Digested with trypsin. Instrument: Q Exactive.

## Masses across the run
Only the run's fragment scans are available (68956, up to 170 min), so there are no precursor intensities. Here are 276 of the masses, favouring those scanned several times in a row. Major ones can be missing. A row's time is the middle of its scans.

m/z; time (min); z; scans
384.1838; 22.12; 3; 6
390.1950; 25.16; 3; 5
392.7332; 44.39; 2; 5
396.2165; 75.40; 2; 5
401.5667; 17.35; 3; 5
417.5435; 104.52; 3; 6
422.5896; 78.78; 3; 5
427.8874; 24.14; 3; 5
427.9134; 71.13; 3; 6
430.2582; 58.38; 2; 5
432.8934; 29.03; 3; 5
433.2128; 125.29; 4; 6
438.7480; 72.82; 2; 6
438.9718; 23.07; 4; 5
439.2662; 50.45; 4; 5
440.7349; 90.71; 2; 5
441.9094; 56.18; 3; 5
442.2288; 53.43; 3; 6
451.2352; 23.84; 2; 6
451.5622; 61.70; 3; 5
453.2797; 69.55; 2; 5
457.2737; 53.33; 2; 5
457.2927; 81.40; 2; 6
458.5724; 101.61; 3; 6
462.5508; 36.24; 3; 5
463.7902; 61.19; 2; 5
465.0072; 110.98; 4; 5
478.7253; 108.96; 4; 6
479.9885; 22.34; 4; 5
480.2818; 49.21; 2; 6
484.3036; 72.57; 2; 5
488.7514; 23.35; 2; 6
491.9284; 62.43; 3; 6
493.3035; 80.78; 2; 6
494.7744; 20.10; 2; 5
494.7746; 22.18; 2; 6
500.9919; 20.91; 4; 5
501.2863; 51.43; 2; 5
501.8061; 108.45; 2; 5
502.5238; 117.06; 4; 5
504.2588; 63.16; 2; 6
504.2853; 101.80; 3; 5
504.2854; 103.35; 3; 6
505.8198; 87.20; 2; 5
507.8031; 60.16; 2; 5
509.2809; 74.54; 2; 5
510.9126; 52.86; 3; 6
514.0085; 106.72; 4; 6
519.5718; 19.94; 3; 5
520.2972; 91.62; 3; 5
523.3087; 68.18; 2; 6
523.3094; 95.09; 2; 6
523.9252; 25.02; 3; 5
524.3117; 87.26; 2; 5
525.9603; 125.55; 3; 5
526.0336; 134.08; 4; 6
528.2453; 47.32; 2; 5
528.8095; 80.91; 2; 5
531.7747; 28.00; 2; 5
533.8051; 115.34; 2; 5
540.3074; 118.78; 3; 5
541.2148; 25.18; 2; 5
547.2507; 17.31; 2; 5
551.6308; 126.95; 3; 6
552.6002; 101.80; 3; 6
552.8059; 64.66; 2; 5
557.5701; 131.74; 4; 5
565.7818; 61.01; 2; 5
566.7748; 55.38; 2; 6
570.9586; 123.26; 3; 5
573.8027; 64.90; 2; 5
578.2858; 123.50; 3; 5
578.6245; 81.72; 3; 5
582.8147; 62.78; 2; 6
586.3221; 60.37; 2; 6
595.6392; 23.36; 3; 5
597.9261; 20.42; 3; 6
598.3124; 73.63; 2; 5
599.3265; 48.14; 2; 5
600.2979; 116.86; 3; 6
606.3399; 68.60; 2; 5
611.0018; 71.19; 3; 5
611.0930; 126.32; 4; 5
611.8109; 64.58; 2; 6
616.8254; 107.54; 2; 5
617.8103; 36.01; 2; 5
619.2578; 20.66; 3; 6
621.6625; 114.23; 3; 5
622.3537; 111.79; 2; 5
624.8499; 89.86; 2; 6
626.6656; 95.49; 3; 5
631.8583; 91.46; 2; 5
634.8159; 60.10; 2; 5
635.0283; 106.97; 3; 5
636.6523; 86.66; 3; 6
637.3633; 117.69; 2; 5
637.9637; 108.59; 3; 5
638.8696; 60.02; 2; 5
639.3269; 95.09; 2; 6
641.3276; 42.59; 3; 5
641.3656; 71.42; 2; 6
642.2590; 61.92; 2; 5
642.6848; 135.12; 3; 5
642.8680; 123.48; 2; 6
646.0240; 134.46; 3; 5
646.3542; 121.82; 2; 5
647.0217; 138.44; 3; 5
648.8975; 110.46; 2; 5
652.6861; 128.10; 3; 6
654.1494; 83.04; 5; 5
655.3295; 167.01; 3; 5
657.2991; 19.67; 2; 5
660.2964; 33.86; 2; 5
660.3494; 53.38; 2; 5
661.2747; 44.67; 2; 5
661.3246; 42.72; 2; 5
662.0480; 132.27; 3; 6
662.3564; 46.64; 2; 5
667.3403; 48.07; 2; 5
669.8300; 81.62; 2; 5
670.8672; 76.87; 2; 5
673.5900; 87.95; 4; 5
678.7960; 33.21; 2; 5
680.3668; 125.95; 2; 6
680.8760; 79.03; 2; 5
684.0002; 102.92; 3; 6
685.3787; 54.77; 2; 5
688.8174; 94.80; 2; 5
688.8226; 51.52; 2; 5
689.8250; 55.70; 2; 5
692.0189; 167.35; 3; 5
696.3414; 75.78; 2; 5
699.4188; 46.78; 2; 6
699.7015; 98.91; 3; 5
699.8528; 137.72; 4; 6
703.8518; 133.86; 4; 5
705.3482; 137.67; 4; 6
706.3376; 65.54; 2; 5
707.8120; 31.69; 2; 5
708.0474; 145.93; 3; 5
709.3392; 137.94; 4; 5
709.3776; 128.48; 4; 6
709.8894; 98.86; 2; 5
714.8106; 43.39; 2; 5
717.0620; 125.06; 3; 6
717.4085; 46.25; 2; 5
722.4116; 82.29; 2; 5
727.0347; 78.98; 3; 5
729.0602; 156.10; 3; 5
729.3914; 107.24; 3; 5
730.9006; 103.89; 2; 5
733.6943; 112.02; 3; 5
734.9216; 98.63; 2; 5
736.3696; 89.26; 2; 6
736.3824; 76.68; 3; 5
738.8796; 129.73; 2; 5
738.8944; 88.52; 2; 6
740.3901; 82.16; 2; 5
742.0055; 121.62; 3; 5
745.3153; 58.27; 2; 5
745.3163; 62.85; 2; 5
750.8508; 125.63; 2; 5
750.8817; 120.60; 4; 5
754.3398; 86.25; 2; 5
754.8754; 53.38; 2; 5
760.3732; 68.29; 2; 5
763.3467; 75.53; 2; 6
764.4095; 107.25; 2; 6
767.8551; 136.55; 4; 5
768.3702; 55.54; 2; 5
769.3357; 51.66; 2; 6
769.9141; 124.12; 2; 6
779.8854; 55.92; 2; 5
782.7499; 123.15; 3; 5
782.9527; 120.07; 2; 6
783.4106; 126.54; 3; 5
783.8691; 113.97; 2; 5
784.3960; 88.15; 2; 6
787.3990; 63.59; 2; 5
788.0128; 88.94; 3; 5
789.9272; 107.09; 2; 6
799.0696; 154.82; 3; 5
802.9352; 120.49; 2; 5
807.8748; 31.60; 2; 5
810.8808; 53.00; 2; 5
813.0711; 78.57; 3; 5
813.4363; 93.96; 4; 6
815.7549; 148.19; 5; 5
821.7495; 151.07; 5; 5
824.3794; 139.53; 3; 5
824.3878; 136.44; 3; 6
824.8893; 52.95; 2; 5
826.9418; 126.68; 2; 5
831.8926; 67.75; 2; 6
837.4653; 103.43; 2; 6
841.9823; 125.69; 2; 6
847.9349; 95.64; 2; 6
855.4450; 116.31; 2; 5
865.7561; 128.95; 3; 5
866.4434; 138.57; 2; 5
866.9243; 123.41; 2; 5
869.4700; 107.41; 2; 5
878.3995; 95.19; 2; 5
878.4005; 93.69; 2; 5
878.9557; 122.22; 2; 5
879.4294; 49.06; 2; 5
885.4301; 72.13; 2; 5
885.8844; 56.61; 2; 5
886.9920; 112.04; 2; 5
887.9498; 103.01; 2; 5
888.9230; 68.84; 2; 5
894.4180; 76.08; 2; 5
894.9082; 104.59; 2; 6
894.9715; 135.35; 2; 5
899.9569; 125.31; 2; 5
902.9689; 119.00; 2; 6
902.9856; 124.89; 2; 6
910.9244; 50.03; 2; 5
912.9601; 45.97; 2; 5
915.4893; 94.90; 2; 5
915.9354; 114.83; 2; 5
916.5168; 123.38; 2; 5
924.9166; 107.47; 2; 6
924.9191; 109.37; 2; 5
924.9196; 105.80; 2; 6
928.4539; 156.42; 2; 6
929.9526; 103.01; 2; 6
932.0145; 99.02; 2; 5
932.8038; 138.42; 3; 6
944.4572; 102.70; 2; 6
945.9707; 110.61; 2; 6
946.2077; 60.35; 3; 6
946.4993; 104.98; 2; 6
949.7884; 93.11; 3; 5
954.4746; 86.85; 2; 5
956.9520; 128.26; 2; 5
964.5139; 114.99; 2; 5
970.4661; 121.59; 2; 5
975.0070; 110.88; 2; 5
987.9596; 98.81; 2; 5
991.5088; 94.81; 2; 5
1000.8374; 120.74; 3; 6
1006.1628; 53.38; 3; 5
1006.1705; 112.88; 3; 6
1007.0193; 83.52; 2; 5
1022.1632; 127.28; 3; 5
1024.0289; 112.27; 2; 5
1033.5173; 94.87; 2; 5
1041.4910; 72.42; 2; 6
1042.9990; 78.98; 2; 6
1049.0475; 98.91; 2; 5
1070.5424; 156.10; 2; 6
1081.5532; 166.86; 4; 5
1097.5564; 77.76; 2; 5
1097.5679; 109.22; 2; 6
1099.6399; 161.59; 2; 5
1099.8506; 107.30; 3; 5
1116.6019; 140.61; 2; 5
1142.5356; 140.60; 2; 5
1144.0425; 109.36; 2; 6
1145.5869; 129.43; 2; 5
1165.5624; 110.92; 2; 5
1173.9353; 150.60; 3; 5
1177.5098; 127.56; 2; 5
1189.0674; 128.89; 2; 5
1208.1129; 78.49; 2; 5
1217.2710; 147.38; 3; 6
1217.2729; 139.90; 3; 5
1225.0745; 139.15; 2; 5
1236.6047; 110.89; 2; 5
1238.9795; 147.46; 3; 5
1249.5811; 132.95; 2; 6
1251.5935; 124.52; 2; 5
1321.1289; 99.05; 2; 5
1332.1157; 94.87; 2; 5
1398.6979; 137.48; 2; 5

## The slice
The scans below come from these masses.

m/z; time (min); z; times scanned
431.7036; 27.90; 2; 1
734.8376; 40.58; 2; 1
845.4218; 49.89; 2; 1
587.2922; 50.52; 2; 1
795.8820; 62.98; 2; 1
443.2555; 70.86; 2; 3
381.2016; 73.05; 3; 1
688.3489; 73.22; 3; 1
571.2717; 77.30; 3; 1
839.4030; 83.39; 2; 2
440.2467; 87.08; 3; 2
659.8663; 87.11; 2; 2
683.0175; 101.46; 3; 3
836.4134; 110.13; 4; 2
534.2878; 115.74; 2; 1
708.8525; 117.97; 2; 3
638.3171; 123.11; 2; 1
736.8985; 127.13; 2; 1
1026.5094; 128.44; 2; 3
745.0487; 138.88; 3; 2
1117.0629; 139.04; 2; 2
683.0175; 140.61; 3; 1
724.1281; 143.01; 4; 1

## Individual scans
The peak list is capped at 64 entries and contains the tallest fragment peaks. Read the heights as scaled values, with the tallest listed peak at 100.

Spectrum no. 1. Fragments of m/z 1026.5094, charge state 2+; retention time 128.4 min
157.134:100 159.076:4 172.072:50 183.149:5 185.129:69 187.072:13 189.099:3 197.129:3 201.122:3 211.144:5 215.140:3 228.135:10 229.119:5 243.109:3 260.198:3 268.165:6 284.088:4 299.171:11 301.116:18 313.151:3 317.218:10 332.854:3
Candidate: no confident match

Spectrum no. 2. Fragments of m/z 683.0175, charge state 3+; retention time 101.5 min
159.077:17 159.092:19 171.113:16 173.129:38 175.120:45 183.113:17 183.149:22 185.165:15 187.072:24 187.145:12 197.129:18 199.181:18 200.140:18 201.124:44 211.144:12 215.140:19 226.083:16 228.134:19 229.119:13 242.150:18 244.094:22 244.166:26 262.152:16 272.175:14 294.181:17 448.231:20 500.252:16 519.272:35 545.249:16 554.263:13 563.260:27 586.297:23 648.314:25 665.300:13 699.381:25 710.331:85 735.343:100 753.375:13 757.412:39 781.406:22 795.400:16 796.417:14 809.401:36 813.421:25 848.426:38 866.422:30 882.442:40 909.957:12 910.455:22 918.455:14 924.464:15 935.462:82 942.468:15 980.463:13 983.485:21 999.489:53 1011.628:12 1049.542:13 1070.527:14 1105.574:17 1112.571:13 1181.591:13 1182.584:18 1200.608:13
Candidate: RVENSLNEGLSLSEAWSR, 0.99
What each peak is: 175.120 (y1); 262.152 (y2); 448.231 (y3); 519.272 (y4); 648.314 (y5); 735.343 (y6); 848.426 (y7); 935.462 (y8); 1105.574 (y10); 586.297 (b5); 699.381 (b6); 813.421 (b7); 942.468 (b8); 999.489 (b9); 500.252 (b9(2+)); 1112.571 (b10); 924.464 (b8-18); 1181.591 (b11-18); 1182.584 (b11-17); 159.077 (EG-28 internal); 171.113 (GL internal); 173.129 (SL-28 internal); 183.113 (SL-18 internal); 187.072 (EG internal); 200.140 (LN-28 internal); 201.124 (SL internal); 226.083 (EN-18 internal); 228.134 (LN internal); 229.119 (VE internal); 244.094 (EN internal); 159.092 (imm. W)

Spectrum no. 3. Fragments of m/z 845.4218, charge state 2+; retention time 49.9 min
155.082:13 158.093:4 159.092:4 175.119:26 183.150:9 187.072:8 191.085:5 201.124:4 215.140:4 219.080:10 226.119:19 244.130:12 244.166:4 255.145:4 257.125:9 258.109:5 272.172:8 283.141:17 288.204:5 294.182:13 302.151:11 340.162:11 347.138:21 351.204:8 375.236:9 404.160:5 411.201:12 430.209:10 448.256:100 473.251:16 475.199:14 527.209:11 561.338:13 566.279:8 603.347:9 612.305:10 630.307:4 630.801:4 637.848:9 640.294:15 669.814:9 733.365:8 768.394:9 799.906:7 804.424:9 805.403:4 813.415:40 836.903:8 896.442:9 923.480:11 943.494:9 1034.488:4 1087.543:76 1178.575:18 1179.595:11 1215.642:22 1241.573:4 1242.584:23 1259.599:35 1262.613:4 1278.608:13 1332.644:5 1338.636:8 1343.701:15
Candidate: M[+15.9949]AQGAKPGEGGELPGFK, 0.99
What each peak is: 294.182 (y2); 351.204 (y3); 448.256 (y4); 561.338 (y5); 804.424 (y8); 1087.543 (y11); 1215.642 (y12); 1343.701 (y14); 219.080 (b2); 347.138 (b3); 404.160 (b4); 475.199 (b5); 1242.584 (b13); 155.082 (b2-64); 283.141 (b3-64); 340.162 (b4-64); 411.201 (b5-64); 1178.575 (b13-64); 191.085 (a2); 813.415 (p-64(2+)); 836.903 (p-17(2+)); 187.072 (GE internal); 257.125 (AQG internal); 302.151 (PGF internal); 527.209 (PGEGGE internal)

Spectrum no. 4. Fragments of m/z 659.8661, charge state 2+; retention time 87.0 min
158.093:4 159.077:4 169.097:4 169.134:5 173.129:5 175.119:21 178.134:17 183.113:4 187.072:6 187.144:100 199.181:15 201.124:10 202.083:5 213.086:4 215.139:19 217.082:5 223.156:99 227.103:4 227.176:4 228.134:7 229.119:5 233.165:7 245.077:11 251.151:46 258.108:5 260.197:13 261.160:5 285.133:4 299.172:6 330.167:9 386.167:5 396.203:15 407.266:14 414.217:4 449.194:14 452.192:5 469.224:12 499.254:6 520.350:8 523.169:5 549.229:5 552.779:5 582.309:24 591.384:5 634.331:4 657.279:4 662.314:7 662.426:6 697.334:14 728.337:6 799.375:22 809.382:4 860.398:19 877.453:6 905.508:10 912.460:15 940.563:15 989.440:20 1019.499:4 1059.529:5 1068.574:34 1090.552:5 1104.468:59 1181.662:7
Candidate: HIYGADAALFLK, 0.99
What each peak is: 260.197 (y2); 407.266 (y3); 520.350 (y4); 591.384 (y5); 662.426 (y6); 905.508 (y9); 1068.574 (y10); 1181.662 (y11); 251.151 (b2); 414.217 (b3); 728.337 (b7); 799.375 (b8); 912.460 (b9); 1059.529 (b10); 396.203 (b3-18); 223.156 (a2); 258.108 (ADA internal)

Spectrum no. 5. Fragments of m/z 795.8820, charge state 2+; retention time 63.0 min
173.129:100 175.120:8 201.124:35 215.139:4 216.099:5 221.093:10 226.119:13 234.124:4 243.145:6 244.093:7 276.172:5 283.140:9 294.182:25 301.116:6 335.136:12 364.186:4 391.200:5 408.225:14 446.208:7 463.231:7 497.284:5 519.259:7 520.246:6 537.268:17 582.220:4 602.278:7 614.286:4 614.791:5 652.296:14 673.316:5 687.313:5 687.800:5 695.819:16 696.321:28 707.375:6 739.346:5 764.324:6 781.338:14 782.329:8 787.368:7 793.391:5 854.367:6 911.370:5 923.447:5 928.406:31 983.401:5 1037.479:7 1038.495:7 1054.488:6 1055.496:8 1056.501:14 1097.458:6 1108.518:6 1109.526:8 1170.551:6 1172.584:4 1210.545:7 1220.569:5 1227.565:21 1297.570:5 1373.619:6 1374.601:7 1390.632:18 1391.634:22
Candidate: SIYGNKFEDENFK, 0.99
What each peak is: 294.182 (y2); 408.225 (y3); 537.268 (y4); 652.296 (y5); 781.338 (y6); 928.406 (y7); 1056.501 (y8); 1170.551 (y9); 1227.565 (y10); 614.286 (y10(2+)); 1390.632 (y11); 695.819 (y11(2+)); 201.124 (b2); 364.186 (b3); 1054.488 (b9); 1297.570 (b11); 276.172 (y2-18); 391.200 (y3-17); 519.259 (y4-18); 520.246 (y4-17); 1038.495 (y8-18); 1210.545 (y10-17); 687.313 (y11-17(2+)); 793.391 (b7-17); 173.129 (a2); 787.368 (p-17(2+)); 216.099 (EN-28 internal); 221.093 (YG internal); 243.145 (NK internal); 244.093 (EN internal); 335.136 (YGN internal); 463.231 (YGNK internal); 614.791 (y10(2+) isotope); 1391.634 (y11 isotope)

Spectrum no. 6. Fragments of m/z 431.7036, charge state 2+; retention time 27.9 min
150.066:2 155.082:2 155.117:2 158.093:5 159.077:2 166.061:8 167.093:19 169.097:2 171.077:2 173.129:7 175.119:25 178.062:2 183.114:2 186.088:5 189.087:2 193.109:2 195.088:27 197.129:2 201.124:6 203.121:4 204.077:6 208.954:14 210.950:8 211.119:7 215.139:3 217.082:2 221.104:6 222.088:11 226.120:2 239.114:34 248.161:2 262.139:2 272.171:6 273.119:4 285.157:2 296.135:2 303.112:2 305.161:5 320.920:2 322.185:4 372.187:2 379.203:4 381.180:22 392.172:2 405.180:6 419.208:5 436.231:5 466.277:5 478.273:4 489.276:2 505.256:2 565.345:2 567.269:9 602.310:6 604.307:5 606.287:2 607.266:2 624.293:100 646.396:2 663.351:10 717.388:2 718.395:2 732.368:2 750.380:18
Candidate: THGMNFR, 0.99
What each peak is: 175.119 (y1); 322.185 (y2); 436.231 (y3); 567.269 (y4); 624.293 (y5); 381.180 (y6(2+)); 239.114 (b2); 296.135 (b3); 158.093 (y1-17); 305.161 (y2-17); 419.208 (y3-17); 607.266 (y5-17); 221.104 (b2-18); 211.119 (a2); 167.093 (HG-28 internal); 195.088 (HG internal); 303.112 (GMN internal)

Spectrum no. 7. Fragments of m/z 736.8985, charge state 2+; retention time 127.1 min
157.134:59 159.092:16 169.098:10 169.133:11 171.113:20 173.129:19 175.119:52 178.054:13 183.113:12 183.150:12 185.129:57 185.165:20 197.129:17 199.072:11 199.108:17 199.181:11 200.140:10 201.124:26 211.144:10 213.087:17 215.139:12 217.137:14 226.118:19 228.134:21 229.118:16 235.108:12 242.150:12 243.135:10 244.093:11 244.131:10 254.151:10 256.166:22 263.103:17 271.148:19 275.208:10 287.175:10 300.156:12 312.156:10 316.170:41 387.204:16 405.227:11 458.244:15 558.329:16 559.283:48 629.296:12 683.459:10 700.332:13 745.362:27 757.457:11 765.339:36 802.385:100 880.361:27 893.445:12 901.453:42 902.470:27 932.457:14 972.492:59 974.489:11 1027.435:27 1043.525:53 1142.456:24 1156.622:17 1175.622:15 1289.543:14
Candidate: LAMLARAAGDAGAQR selected as M+1, 0.40
What each peak is: 175.119 (y1); 745.362 (y8); 972.492 (y10); 1156.622 (y12); 185.129 (b2); 316.170 (b3); 157.134 (a2); 244.093 (AGD internal); 387.204 (AMLA internal)

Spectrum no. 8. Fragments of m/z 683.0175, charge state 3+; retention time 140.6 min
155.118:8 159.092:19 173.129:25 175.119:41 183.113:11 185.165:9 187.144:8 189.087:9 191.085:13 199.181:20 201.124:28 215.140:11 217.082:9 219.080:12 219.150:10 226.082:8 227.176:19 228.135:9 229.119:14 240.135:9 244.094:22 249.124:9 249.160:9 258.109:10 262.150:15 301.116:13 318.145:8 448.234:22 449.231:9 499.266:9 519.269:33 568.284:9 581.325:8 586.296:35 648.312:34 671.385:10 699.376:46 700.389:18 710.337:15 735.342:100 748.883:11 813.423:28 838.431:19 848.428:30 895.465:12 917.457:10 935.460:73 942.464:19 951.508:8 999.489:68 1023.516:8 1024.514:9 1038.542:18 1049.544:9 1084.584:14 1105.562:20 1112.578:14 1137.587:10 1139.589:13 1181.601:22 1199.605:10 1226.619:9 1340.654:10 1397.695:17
The same precursor as scan 2, but 39 min later. The peaks in common include scan 2's y2, y3, y4, y5, y6, y7, y8 and y10.
Candidate: RVENSLNEGLSLSEAWSR, 0.99
What each peak is: 175.119 (y1); 262.150 (y2); 448.234 (y3); 519.269 (y4); 648.312 (y5); 735.342 (y6); 848.428 (y7); 935.460 (y8); 1105.562 (y10); 499.266 (b4); 586.296 (b5); 699.376 (b6); 813.423 (b7); 942.464 (b8); 999.489 (b9); 1112.578 (b10); 1199.605 (b11); 917.457 (y8-18); 568.284 (b5-18); 1181.601 (b11-18); 671.385 (a6); 1084.584 (a10); 173.129 (SL-28 internal); 183.113 (SL-18 internal); 189.087 (SE-28 internal); 201.124 (SL internal); 217.082 (SE internal); 226.082 (EN-18 internal); 228.135 (LN internal); 229.119 (VE internal); 244.094 (EN internal); 301.116 (NEG internal); 159.092 (imm. W)

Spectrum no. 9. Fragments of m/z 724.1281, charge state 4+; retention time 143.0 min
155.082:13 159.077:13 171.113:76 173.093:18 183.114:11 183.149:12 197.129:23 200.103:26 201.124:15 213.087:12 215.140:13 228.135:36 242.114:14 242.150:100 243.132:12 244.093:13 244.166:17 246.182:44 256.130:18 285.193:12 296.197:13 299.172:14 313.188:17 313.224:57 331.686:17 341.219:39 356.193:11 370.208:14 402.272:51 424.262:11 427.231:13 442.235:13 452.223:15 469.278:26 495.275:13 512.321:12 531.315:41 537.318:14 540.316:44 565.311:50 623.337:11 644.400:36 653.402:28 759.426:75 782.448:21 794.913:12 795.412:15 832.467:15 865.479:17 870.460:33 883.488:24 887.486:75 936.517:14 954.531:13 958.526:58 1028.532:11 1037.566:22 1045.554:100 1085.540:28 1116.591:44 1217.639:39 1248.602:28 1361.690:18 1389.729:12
Candidate: SGHLGLPLGC[+57.0215]AEIGAVLYSDFLQHNPK, 0.90
What each peak is: 244.166 (y2); 495.275 (y4); 623.337 (y5); 883.488 (y7); 1085.540 (y9); 1248.602 (y10); 1361.690 (y11); 794.913 (y14(2+)); 452.223 (b5); 565.311 (b6); 331.686 (b7(2+)); 832.467 (b9); 537.318 (a6); 795.412 (y14(2+) isotope)

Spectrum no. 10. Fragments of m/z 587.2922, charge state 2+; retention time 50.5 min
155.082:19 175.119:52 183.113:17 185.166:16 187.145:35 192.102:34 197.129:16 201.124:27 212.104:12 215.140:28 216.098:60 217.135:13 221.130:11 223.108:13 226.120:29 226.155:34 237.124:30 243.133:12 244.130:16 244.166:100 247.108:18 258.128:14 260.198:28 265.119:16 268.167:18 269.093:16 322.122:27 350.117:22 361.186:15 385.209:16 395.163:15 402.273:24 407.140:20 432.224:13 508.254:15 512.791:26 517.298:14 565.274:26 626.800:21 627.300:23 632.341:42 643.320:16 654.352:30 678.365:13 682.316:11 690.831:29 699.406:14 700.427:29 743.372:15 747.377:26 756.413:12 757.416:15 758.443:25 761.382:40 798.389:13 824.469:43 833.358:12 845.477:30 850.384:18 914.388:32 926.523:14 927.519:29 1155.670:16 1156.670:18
Candidate: M[+15.9949]W[+15.9949]GLHDAAIK, 0.90
What each peak is: 260.198 (y2); 402.273 (y4); 517.298 (y5); 654.352 (y6); 824.469 (y8); 350.117 (b2); 407.140 (b3); 914.388 (b8); 850.384 (b8-64); 322.122 (a2)

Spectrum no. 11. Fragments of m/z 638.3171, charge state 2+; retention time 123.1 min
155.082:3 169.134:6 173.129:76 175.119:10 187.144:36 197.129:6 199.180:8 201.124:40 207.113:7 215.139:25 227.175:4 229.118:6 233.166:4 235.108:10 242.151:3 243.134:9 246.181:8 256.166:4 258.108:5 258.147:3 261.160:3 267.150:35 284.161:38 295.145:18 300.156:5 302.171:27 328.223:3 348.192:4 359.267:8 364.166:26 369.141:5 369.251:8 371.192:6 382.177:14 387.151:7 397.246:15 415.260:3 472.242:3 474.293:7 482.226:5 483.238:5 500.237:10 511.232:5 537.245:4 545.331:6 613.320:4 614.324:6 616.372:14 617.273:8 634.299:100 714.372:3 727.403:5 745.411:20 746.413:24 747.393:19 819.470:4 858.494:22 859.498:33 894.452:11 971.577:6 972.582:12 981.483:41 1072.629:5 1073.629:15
Candidate: FFSFIPGMSSR, 0.99
What each peak is: 175.119 (y1); 537.245 (y5); 634.299 (y6); 894.452 (y8); 981.483 (y9); 295.145 (b2); 382.177 (b3); 617.273 (y6-17); 364.166 (b3-18); 511.232 (b4-18); 267.150 (a2); 348.192 (SFI internal)

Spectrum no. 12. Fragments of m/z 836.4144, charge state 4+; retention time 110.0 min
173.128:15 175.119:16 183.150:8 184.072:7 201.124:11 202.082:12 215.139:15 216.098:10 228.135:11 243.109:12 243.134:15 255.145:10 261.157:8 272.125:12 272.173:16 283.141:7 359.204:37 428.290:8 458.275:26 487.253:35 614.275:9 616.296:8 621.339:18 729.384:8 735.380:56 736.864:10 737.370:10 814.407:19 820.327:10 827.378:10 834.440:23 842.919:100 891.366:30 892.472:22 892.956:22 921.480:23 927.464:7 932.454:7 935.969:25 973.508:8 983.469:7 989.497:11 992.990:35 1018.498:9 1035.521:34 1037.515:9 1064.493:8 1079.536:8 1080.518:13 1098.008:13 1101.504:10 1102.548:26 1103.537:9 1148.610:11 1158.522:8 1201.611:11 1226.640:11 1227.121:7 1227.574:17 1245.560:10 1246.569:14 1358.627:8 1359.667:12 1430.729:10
Candidate: AAEYM[+15.9949]THAPLGSLNSVGGVATEINSVNYVSPR with a sodium ion in place of a proton (+21.982 Da) (unlocalised), 0.75; alternatively AAEYMTH[+15.9949]APLGSLNSVGGVATEINSVNYVSPR and a sodium ion in place of a proton (+21.982 Da), position not fixed by the fragments, 0.15
Same sequence; the site is what is uncertain.
What each peak is (first sequence): 175.119 (y1); 272.173 (y2); 359.204 (y3); 458.275 (y4); 621.339 (y5); 735.380 (y6); 921.480 (y8); 1035.521 (y9); 1148.610 (y10); 814.407 (y15(2+)); 842.919 (y16(2+)); 935.969 (y18(2+)); 992.990 (y19(2+)); 272.125 (b3); 820.327 (b7); 891.366 (b8); 1101.504 (b10); 1158.522 (b11); 1245.560 (b12); 1098.008 (b22(2+)); 255.145 (y2-17); 1018.498 (y9-17); 614.275 (b12-18(2+)); 1246.569 (b25-17(2+)); 173.128 (SL-28 internal); 184.072 (NS-18 internal); 201.124 (SL internal); 202.082 (NS internal); 228.135 (LN internal)

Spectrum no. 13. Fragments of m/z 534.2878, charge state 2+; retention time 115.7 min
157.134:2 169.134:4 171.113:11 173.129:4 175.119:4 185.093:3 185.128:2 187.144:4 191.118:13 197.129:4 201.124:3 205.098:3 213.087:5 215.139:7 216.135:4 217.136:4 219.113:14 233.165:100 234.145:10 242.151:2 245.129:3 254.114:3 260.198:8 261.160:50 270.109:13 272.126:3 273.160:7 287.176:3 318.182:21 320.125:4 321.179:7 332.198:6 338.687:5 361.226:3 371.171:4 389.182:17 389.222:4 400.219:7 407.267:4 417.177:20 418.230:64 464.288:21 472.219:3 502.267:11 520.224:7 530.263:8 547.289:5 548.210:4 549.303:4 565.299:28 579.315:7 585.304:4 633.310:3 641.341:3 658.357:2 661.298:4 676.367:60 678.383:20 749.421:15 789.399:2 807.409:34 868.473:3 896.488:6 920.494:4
Candidate: FLMPDGFLK, 0.99
What each peak is: 260.198 (y2); 407.267 (y3); 464.288 (y4); 579.315 (y5); 676.367 (y6); 338.687 (y6(2+)); 807.409 (y7); 920.494 (y8); 261.160 (b2); 661.298 (b6); 658.357 (y6-18); 789.399 (y7-18); 233.165 (a2); 633.310 (a6); 185.093 (PD-28 internal); 205.098 (GF internal); 213.087 (PD internal); 270.109 (PDG internal); 318.182 (GFL internal); 320.125 (DGF internal); 417.177 (PDGF internal); 530.263 (PDGFL internal)

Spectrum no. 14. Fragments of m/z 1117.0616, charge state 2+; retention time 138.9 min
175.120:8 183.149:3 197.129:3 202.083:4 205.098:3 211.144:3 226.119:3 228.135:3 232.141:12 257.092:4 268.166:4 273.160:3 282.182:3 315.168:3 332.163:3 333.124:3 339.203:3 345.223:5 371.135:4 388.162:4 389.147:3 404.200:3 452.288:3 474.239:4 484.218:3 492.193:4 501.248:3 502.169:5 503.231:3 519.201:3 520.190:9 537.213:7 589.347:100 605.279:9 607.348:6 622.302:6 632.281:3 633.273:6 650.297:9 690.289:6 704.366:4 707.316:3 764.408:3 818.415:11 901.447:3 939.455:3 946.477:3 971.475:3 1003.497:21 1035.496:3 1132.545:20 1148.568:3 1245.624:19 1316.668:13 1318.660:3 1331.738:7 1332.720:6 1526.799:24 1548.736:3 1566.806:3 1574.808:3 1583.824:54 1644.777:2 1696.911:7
Candidate: FGMSNIGPLALEGQGGDPFLGR, 0.99
What each peak is: 175.120 (y1); 232.141 (y2); 345.223 (y3); 589.347 (y5); 818.415 (y8); 946.477 (y9); 1003.497 (y10); 1132.545 (y11); 1245.624 (y12); 1316.668 (y13); 1526.799 (y15); 1583.824 (y16); 1696.911 (y17); 205.098 (b2); 537.213 (b5); 650.297 (b6); 707.316 (b7); 1644.777 (b17); 1566.806 (y16-17); 519.201 (b5-18); 520.190 (b5-17); 632.281 (b6-18); 633.273 (b6-17); 690.289 (b7-17); 971.475 (b10-17); 622.302 (a6); 183.149 (PL-28 internal); 202.083 (SN internal); 211.144 (PL internal); 228.135 (NI internal); 268.166 (IGP internal); 282.182 (PLA internal); 315.168 (SNI internal); 333.124 (MSN internal); 339.203 (GPLA internal)

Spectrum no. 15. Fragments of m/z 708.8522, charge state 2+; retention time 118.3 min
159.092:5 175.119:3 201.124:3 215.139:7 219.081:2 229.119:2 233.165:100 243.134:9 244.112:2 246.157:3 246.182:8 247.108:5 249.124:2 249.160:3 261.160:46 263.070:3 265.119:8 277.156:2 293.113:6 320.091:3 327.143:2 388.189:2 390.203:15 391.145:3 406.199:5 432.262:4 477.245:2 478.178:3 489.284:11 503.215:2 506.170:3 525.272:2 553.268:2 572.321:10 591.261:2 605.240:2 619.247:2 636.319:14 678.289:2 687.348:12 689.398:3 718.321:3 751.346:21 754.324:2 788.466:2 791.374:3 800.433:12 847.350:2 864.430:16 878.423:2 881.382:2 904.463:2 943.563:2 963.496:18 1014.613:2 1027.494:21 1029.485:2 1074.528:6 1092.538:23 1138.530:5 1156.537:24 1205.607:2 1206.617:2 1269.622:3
Candidate: FLEYLDM[+15.9949]GWVK, 0.99
What each peak is: 246.182 (y2); 432.262 (y3); 489.284 (y4); 636.319 (y5); 751.346 (y6); 864.430 (y7); 1027.494 (y8); 1156.537 (y9); 1269.622 (y10); 261.160 (b2); 390.203 (b3); 553.268 (b4); 572.321 (y5-64); 687.348 (y6-64); 800.433 (y7-64); 963.496 (y8-64); 1092.538 (y9-64); 1138.530 (y9-18); 233.165 (a2); 525.272 (a4); 201.124 (LD-28 internal); 215.139 (LE-28 internal); 229.119 (LD internal); 243.134 (LE internal); 249.160 (YL-28 internal); 263.070 (DM[+15.9949] internal); 265.119 (EY-28 internal); 277.156 (YL internal); 293.113 (EY internal); 320.091 (DM[+15.9949]G internal); 388.189 (LEY-18 internal); 391.145 (M[+15.9949]GW internal); 406.199 (LEY internal); 506.170 (DM[+15.9949]GW internal); 159.092 (imm. W)

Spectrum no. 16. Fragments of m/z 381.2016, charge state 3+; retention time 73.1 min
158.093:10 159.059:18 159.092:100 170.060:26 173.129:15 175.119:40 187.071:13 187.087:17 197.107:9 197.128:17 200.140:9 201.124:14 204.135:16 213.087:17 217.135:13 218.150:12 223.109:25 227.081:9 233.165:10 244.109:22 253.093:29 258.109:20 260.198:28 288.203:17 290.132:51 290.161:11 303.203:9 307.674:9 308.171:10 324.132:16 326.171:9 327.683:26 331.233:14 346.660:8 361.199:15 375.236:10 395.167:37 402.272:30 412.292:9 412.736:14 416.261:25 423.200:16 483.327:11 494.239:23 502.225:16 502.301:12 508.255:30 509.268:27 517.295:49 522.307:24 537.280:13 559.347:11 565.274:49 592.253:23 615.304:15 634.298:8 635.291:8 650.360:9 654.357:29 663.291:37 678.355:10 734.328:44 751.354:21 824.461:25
Compared with scan 10, the neutral mass is about 31.99 Da lighter. The peaks in common include scan 10's y2, y4, y5, y6 and y8.
Candidate: MWGLHDAAIK, 0.99
What each peak is: 260.198 (y2); 331.233 (y3); 402.272 (y4); 517.295 (y5); 654.357 (y6); 327.683 (y6(2+)); 824.461 (y8); 412.736 (y8(2+)); 290.132 (a2); 258.109 (DAA internal); 308.171 (GLH internal); 324.132 (HDA internal); 395.167 (HDAA internal); 423.200 (GLHD internal); 159.092 (imm. W)

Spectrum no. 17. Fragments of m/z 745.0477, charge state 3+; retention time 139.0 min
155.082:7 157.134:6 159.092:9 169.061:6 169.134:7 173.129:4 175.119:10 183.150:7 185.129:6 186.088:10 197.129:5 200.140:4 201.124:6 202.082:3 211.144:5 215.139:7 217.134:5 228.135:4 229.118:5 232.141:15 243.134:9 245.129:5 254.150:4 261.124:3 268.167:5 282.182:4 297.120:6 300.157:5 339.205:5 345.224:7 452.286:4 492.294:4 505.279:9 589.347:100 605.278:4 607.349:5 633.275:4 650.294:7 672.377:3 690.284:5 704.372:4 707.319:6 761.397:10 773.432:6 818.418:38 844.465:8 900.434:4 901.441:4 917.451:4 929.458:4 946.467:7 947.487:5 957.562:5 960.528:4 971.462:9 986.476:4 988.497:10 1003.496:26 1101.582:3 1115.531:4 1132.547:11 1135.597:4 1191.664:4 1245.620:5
The same neutral mass as scan 14, in a different charge state and at about the same time. The peaks in common include that scan's y2, y3, y5, y8, y9, y10, y11 and y12.
Candidate: FGMSNIGPLALEGQGGDPFLGR, 0.99
What each peak is: 175.119 (y1); 232.141 (y2); 345.224 (y3); 492.294 (y4); 589.347 (y5); 704.372 (y6); 761.397 (y7); 818.418 (y8); 946.467 (y9); 1003.496 (y10); 1132.547 (y11); 1245.620 (y12); 650.294 (b6); 707.319 (b7); 917.451 (b9); 988.497 (b10); 1101.582 (b11); 929.458 (y9-17); 986.476 (y10-17); 1115.531 (y11-17); 633.275 (b6-17); 690.284 (b7-17); 900.434 (b9-17); 971.462 (b10-17); 155.082 (GP internal); 157.134 (LA-28 internal); 183.150 (PL-28 internal); 185.129 (LA internal); 186.088 (GQ internal); 200.140 (NI-28 internal); 202.082 (SN internal); 211.144 (PL internal); 215.139 (LE-28 internal); 217.134 (PF-28 internal); 228.135 (NI internal); 243.134 (LE internal); 245.129 (PF internal); 268.167 (IGP internal); 282.182 (PLA internal); 300.157 (LEG internal); 339.205 (GPLA internal); 901.441 (b9-17 isotope)

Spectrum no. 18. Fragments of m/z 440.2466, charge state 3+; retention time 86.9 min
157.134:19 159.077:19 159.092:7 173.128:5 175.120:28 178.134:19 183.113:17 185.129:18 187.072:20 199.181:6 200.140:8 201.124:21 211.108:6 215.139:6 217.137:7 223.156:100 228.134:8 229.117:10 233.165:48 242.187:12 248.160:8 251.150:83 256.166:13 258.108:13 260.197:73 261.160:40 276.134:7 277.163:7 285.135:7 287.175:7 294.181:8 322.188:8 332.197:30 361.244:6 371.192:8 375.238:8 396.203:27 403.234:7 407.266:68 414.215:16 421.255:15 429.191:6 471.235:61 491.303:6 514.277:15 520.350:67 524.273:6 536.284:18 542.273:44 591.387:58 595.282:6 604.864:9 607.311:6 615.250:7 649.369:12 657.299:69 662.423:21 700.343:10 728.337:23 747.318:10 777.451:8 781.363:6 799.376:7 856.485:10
Same neutral mass as scan 4, in a different charge state and at about the same time. The peaks in common include that scan's b3, b7, b8, y2, y3, y4, y5 and y6.
Candidate: HIYGADAALFLK, 0.99
What each peak is: 260.197 (y2); 407.266 (y3); 520.350 (y4); 591.387 (y5); 662.423 (y6); 777.451 (y7); 251.150 (b2); 414.215 (b3); 471.235 (b4); 542.273 (b5); 657.299 (b6); 728.337 (b7); 799.376 (b8); 242.187 (y2-18); 396.203 (b3-18); 781.363 (b8-18); 223.156 (a2); 514.277 (a5); 700.343 (a7); 157.134 (AL-28 internal); 159.077 (AD-28 internal); 185.129 (AL internal); 187.072 (AD internal); 233.165 (LF-28 internal); 256.166 (AAL internal); 258.108 (ADA internal); 261.160 (LF internal); 332.197 (ALF internal); 371.192 (DAAL internal); 403.234 (AALF internal)

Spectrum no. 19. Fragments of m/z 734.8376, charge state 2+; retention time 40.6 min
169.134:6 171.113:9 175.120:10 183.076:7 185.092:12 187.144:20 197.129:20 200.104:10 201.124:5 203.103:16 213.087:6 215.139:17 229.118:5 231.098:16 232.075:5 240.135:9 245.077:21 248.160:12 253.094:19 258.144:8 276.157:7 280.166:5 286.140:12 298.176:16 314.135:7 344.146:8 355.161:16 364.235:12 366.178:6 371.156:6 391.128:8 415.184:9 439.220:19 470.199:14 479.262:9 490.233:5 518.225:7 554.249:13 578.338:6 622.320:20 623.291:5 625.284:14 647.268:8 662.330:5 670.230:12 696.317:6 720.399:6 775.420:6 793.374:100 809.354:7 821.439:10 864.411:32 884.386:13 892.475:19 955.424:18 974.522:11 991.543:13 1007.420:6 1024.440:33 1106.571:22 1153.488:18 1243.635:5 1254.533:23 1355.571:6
Candidate: GIDEVAGTNAAHGEAG, 0.90
What each peak is: 470.199 (y5); 884.386 (y10); 955.424 (y11); 171.113 (b2); 286.140 (b3); 415.184 (b4); 809.354 (y9-18); 258.144 (a3)

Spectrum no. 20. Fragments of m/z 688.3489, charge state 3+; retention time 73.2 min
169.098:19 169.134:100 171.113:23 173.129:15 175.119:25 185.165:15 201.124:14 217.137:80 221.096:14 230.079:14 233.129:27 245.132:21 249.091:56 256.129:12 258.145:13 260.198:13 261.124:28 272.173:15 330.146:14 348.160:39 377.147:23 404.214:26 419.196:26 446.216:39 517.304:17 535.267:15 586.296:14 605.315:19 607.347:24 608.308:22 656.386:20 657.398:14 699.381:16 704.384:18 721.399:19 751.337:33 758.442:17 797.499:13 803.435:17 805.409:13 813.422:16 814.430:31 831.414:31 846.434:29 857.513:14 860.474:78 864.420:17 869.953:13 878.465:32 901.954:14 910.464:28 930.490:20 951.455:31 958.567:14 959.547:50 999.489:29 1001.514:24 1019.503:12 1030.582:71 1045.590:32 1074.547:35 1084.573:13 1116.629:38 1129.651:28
Candidate: RVENSLNEGLSLSEAW[+15.9949]SR, 0.40
What each peak is: 175.119 (y1); 535.267 (y4); 751.337 (y6); 864.420 (y7); 951.455 (y8); 586.296 (b5); 699.381 (b6); 813.422 (b7); 999.489 (b9); 446.216 (y3-18)

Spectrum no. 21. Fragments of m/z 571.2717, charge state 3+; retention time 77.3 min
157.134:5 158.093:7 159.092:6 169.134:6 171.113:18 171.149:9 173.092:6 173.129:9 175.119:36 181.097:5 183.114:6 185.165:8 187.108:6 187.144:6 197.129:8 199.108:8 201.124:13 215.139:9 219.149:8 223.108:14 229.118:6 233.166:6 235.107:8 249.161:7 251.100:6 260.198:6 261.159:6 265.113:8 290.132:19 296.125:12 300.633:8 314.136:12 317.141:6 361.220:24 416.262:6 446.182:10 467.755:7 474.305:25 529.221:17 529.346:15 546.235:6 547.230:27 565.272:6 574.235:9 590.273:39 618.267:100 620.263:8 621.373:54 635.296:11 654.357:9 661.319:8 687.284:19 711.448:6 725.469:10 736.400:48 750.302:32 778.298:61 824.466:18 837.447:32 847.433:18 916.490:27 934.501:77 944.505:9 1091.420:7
Candidate: RC[+57.0215]ETAC[+57.0215]PTDFLSVR, 0.99
What each peak is: 175.119 (y1); 361.220 (y3); 474.305 (y4); 621.373 (y5); 736.400 (y6); 837.447 (y7); 934.501 (y8); 467.755 (y8(2+)); 317.141 (b2); 446.182 (b3); 547.230 (b4); 618.267 (b5); 778.298 (b6); 1091.420 (b9); 158.093 (y1-17); 916.490 (y8-18); 529.221 (b4-18); 265.113 (b4-18(2+)); 300.633 (b5-18(2+)); 590.273 (a5); 750.302 (a6); 171.113 (PT-28 internal); 173.092 (TA internal); 173.129 (LS-28 internal); 181.097 (PT-18 internal); 183.114 (LS-18 internal); 187.108 (SV internal); 199.108 (PT internal); 201.124 (LS internal); 233.166 (FL-28 internal); 261.159 (FL internal); 296.125 (PTD-18 internal); 314.136 (PTD internal); 661.319 (PTDFLS internal)

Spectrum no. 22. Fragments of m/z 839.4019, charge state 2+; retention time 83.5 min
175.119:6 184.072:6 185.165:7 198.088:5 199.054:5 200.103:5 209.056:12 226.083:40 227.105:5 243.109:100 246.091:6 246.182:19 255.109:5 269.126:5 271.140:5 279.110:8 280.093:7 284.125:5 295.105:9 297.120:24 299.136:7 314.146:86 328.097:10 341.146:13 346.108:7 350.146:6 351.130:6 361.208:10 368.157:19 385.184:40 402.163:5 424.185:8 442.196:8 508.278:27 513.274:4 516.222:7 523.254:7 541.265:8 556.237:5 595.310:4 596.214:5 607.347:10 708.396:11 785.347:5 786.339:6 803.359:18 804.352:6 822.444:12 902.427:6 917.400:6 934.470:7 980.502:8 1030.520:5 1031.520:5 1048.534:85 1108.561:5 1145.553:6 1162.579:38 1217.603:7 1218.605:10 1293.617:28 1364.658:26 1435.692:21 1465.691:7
Candidate: NQAPM[+15.9949]NPSNTVFDVK, 0.99
What each peak is: 246.182 (y2); 361.208 (y3); 508.278 (y4); 607.347 (y5); 708.396 (y6); 822.444 (y7); 1364.658 (y12); 1435.692 (y13); 243.109 (b2); 314.146 (b3); 226.083 (b2-17); 297.120 (b3-17); 200.103 (QA internal); 299.136 (NPS internal)

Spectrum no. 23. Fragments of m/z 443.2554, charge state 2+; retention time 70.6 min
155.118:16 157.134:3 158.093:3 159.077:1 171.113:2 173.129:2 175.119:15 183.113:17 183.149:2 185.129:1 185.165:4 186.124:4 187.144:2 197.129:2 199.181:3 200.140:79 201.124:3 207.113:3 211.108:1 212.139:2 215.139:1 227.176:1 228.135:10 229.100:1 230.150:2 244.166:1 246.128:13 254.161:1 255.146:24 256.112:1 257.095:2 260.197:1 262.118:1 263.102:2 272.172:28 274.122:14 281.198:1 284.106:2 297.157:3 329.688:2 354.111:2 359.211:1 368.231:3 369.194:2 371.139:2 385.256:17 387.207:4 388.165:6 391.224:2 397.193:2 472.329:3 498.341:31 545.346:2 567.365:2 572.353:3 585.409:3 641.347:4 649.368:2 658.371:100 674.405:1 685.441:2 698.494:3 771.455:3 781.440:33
Candidate: NIC[+57.0215]LIPR, 0.99
What each peak is: 175.119 (y1); 272.172 (y2); 385.256 (y3); 498.341 (y4); 658.371 (y5); 329.688 (y5(2+)); 771.455 (y6); 228.135 (b2); 388.165 (b3); 158.093 (y1-17); 254.161 (y2-18); 255.146 (y2-17); 368.231 (y3-17); 641.347 (y5-17); 211.108 (b2-17); 371.139 (b3-17); 200.140 (a2); 199.181 (LI-28 internal); 227.176 (LI internal); 246.128 (IC[+57.0215]-28 internal); 274.122 (IC[+57.0215] internal); 387.207 (IC[+57.0215]L internal)

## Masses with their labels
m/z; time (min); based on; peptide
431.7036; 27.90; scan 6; THGMNFR
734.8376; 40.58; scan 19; GIDEVAGTNAAHGEAG
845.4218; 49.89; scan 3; M[+15.9949]AQGAKPGEGGELPGFK
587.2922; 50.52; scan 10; M[+15.9949]W[+15.9949]GLHDAAIK
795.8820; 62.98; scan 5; SIYGNKFEDENFK
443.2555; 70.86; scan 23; NIC[+57.0215]LIPR
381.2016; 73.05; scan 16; MWGLHDAAIK
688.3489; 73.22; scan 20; RVENSLNEGLSLSEAW[+15.9949]SR (only a guess)
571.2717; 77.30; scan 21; RC[+57.0215]ETAC[+57.0215]PTDFLSVR
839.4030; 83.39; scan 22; NQAPM[+15.9949]NPSNTVFDVK
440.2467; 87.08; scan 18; HIYGADAALFLK
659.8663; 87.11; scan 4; HIYGADAALFLK
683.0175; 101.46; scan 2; RVENSLNEGLSLSEAWSR
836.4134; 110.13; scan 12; AAEYM[+15.9949]THAPLGSLNSVGGVATEINSVNYVSPR with a sodium ion in place of a proton (+21.982 Da) (unlocalised) (site uncertain)
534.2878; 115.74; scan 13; FLMPDGFLK
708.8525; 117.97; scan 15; FLEYLDM[+15.9949]GWVK
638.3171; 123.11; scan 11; FFSFIPGMSSR
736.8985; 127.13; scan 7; LAMLARAAGDAGAQR selected as M+1 (only a guess)
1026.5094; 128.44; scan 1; no label
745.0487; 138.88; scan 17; FGMSNIGPLALEGQGGDPFLGR
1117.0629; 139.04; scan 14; FGMSNIGPLALEGQGGDPFLGR
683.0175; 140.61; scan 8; RVENSLNEGLSLSEAWSR
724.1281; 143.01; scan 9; SGHLGLPLGC[+57.0215]AEIGAVLYSDFLQHNPK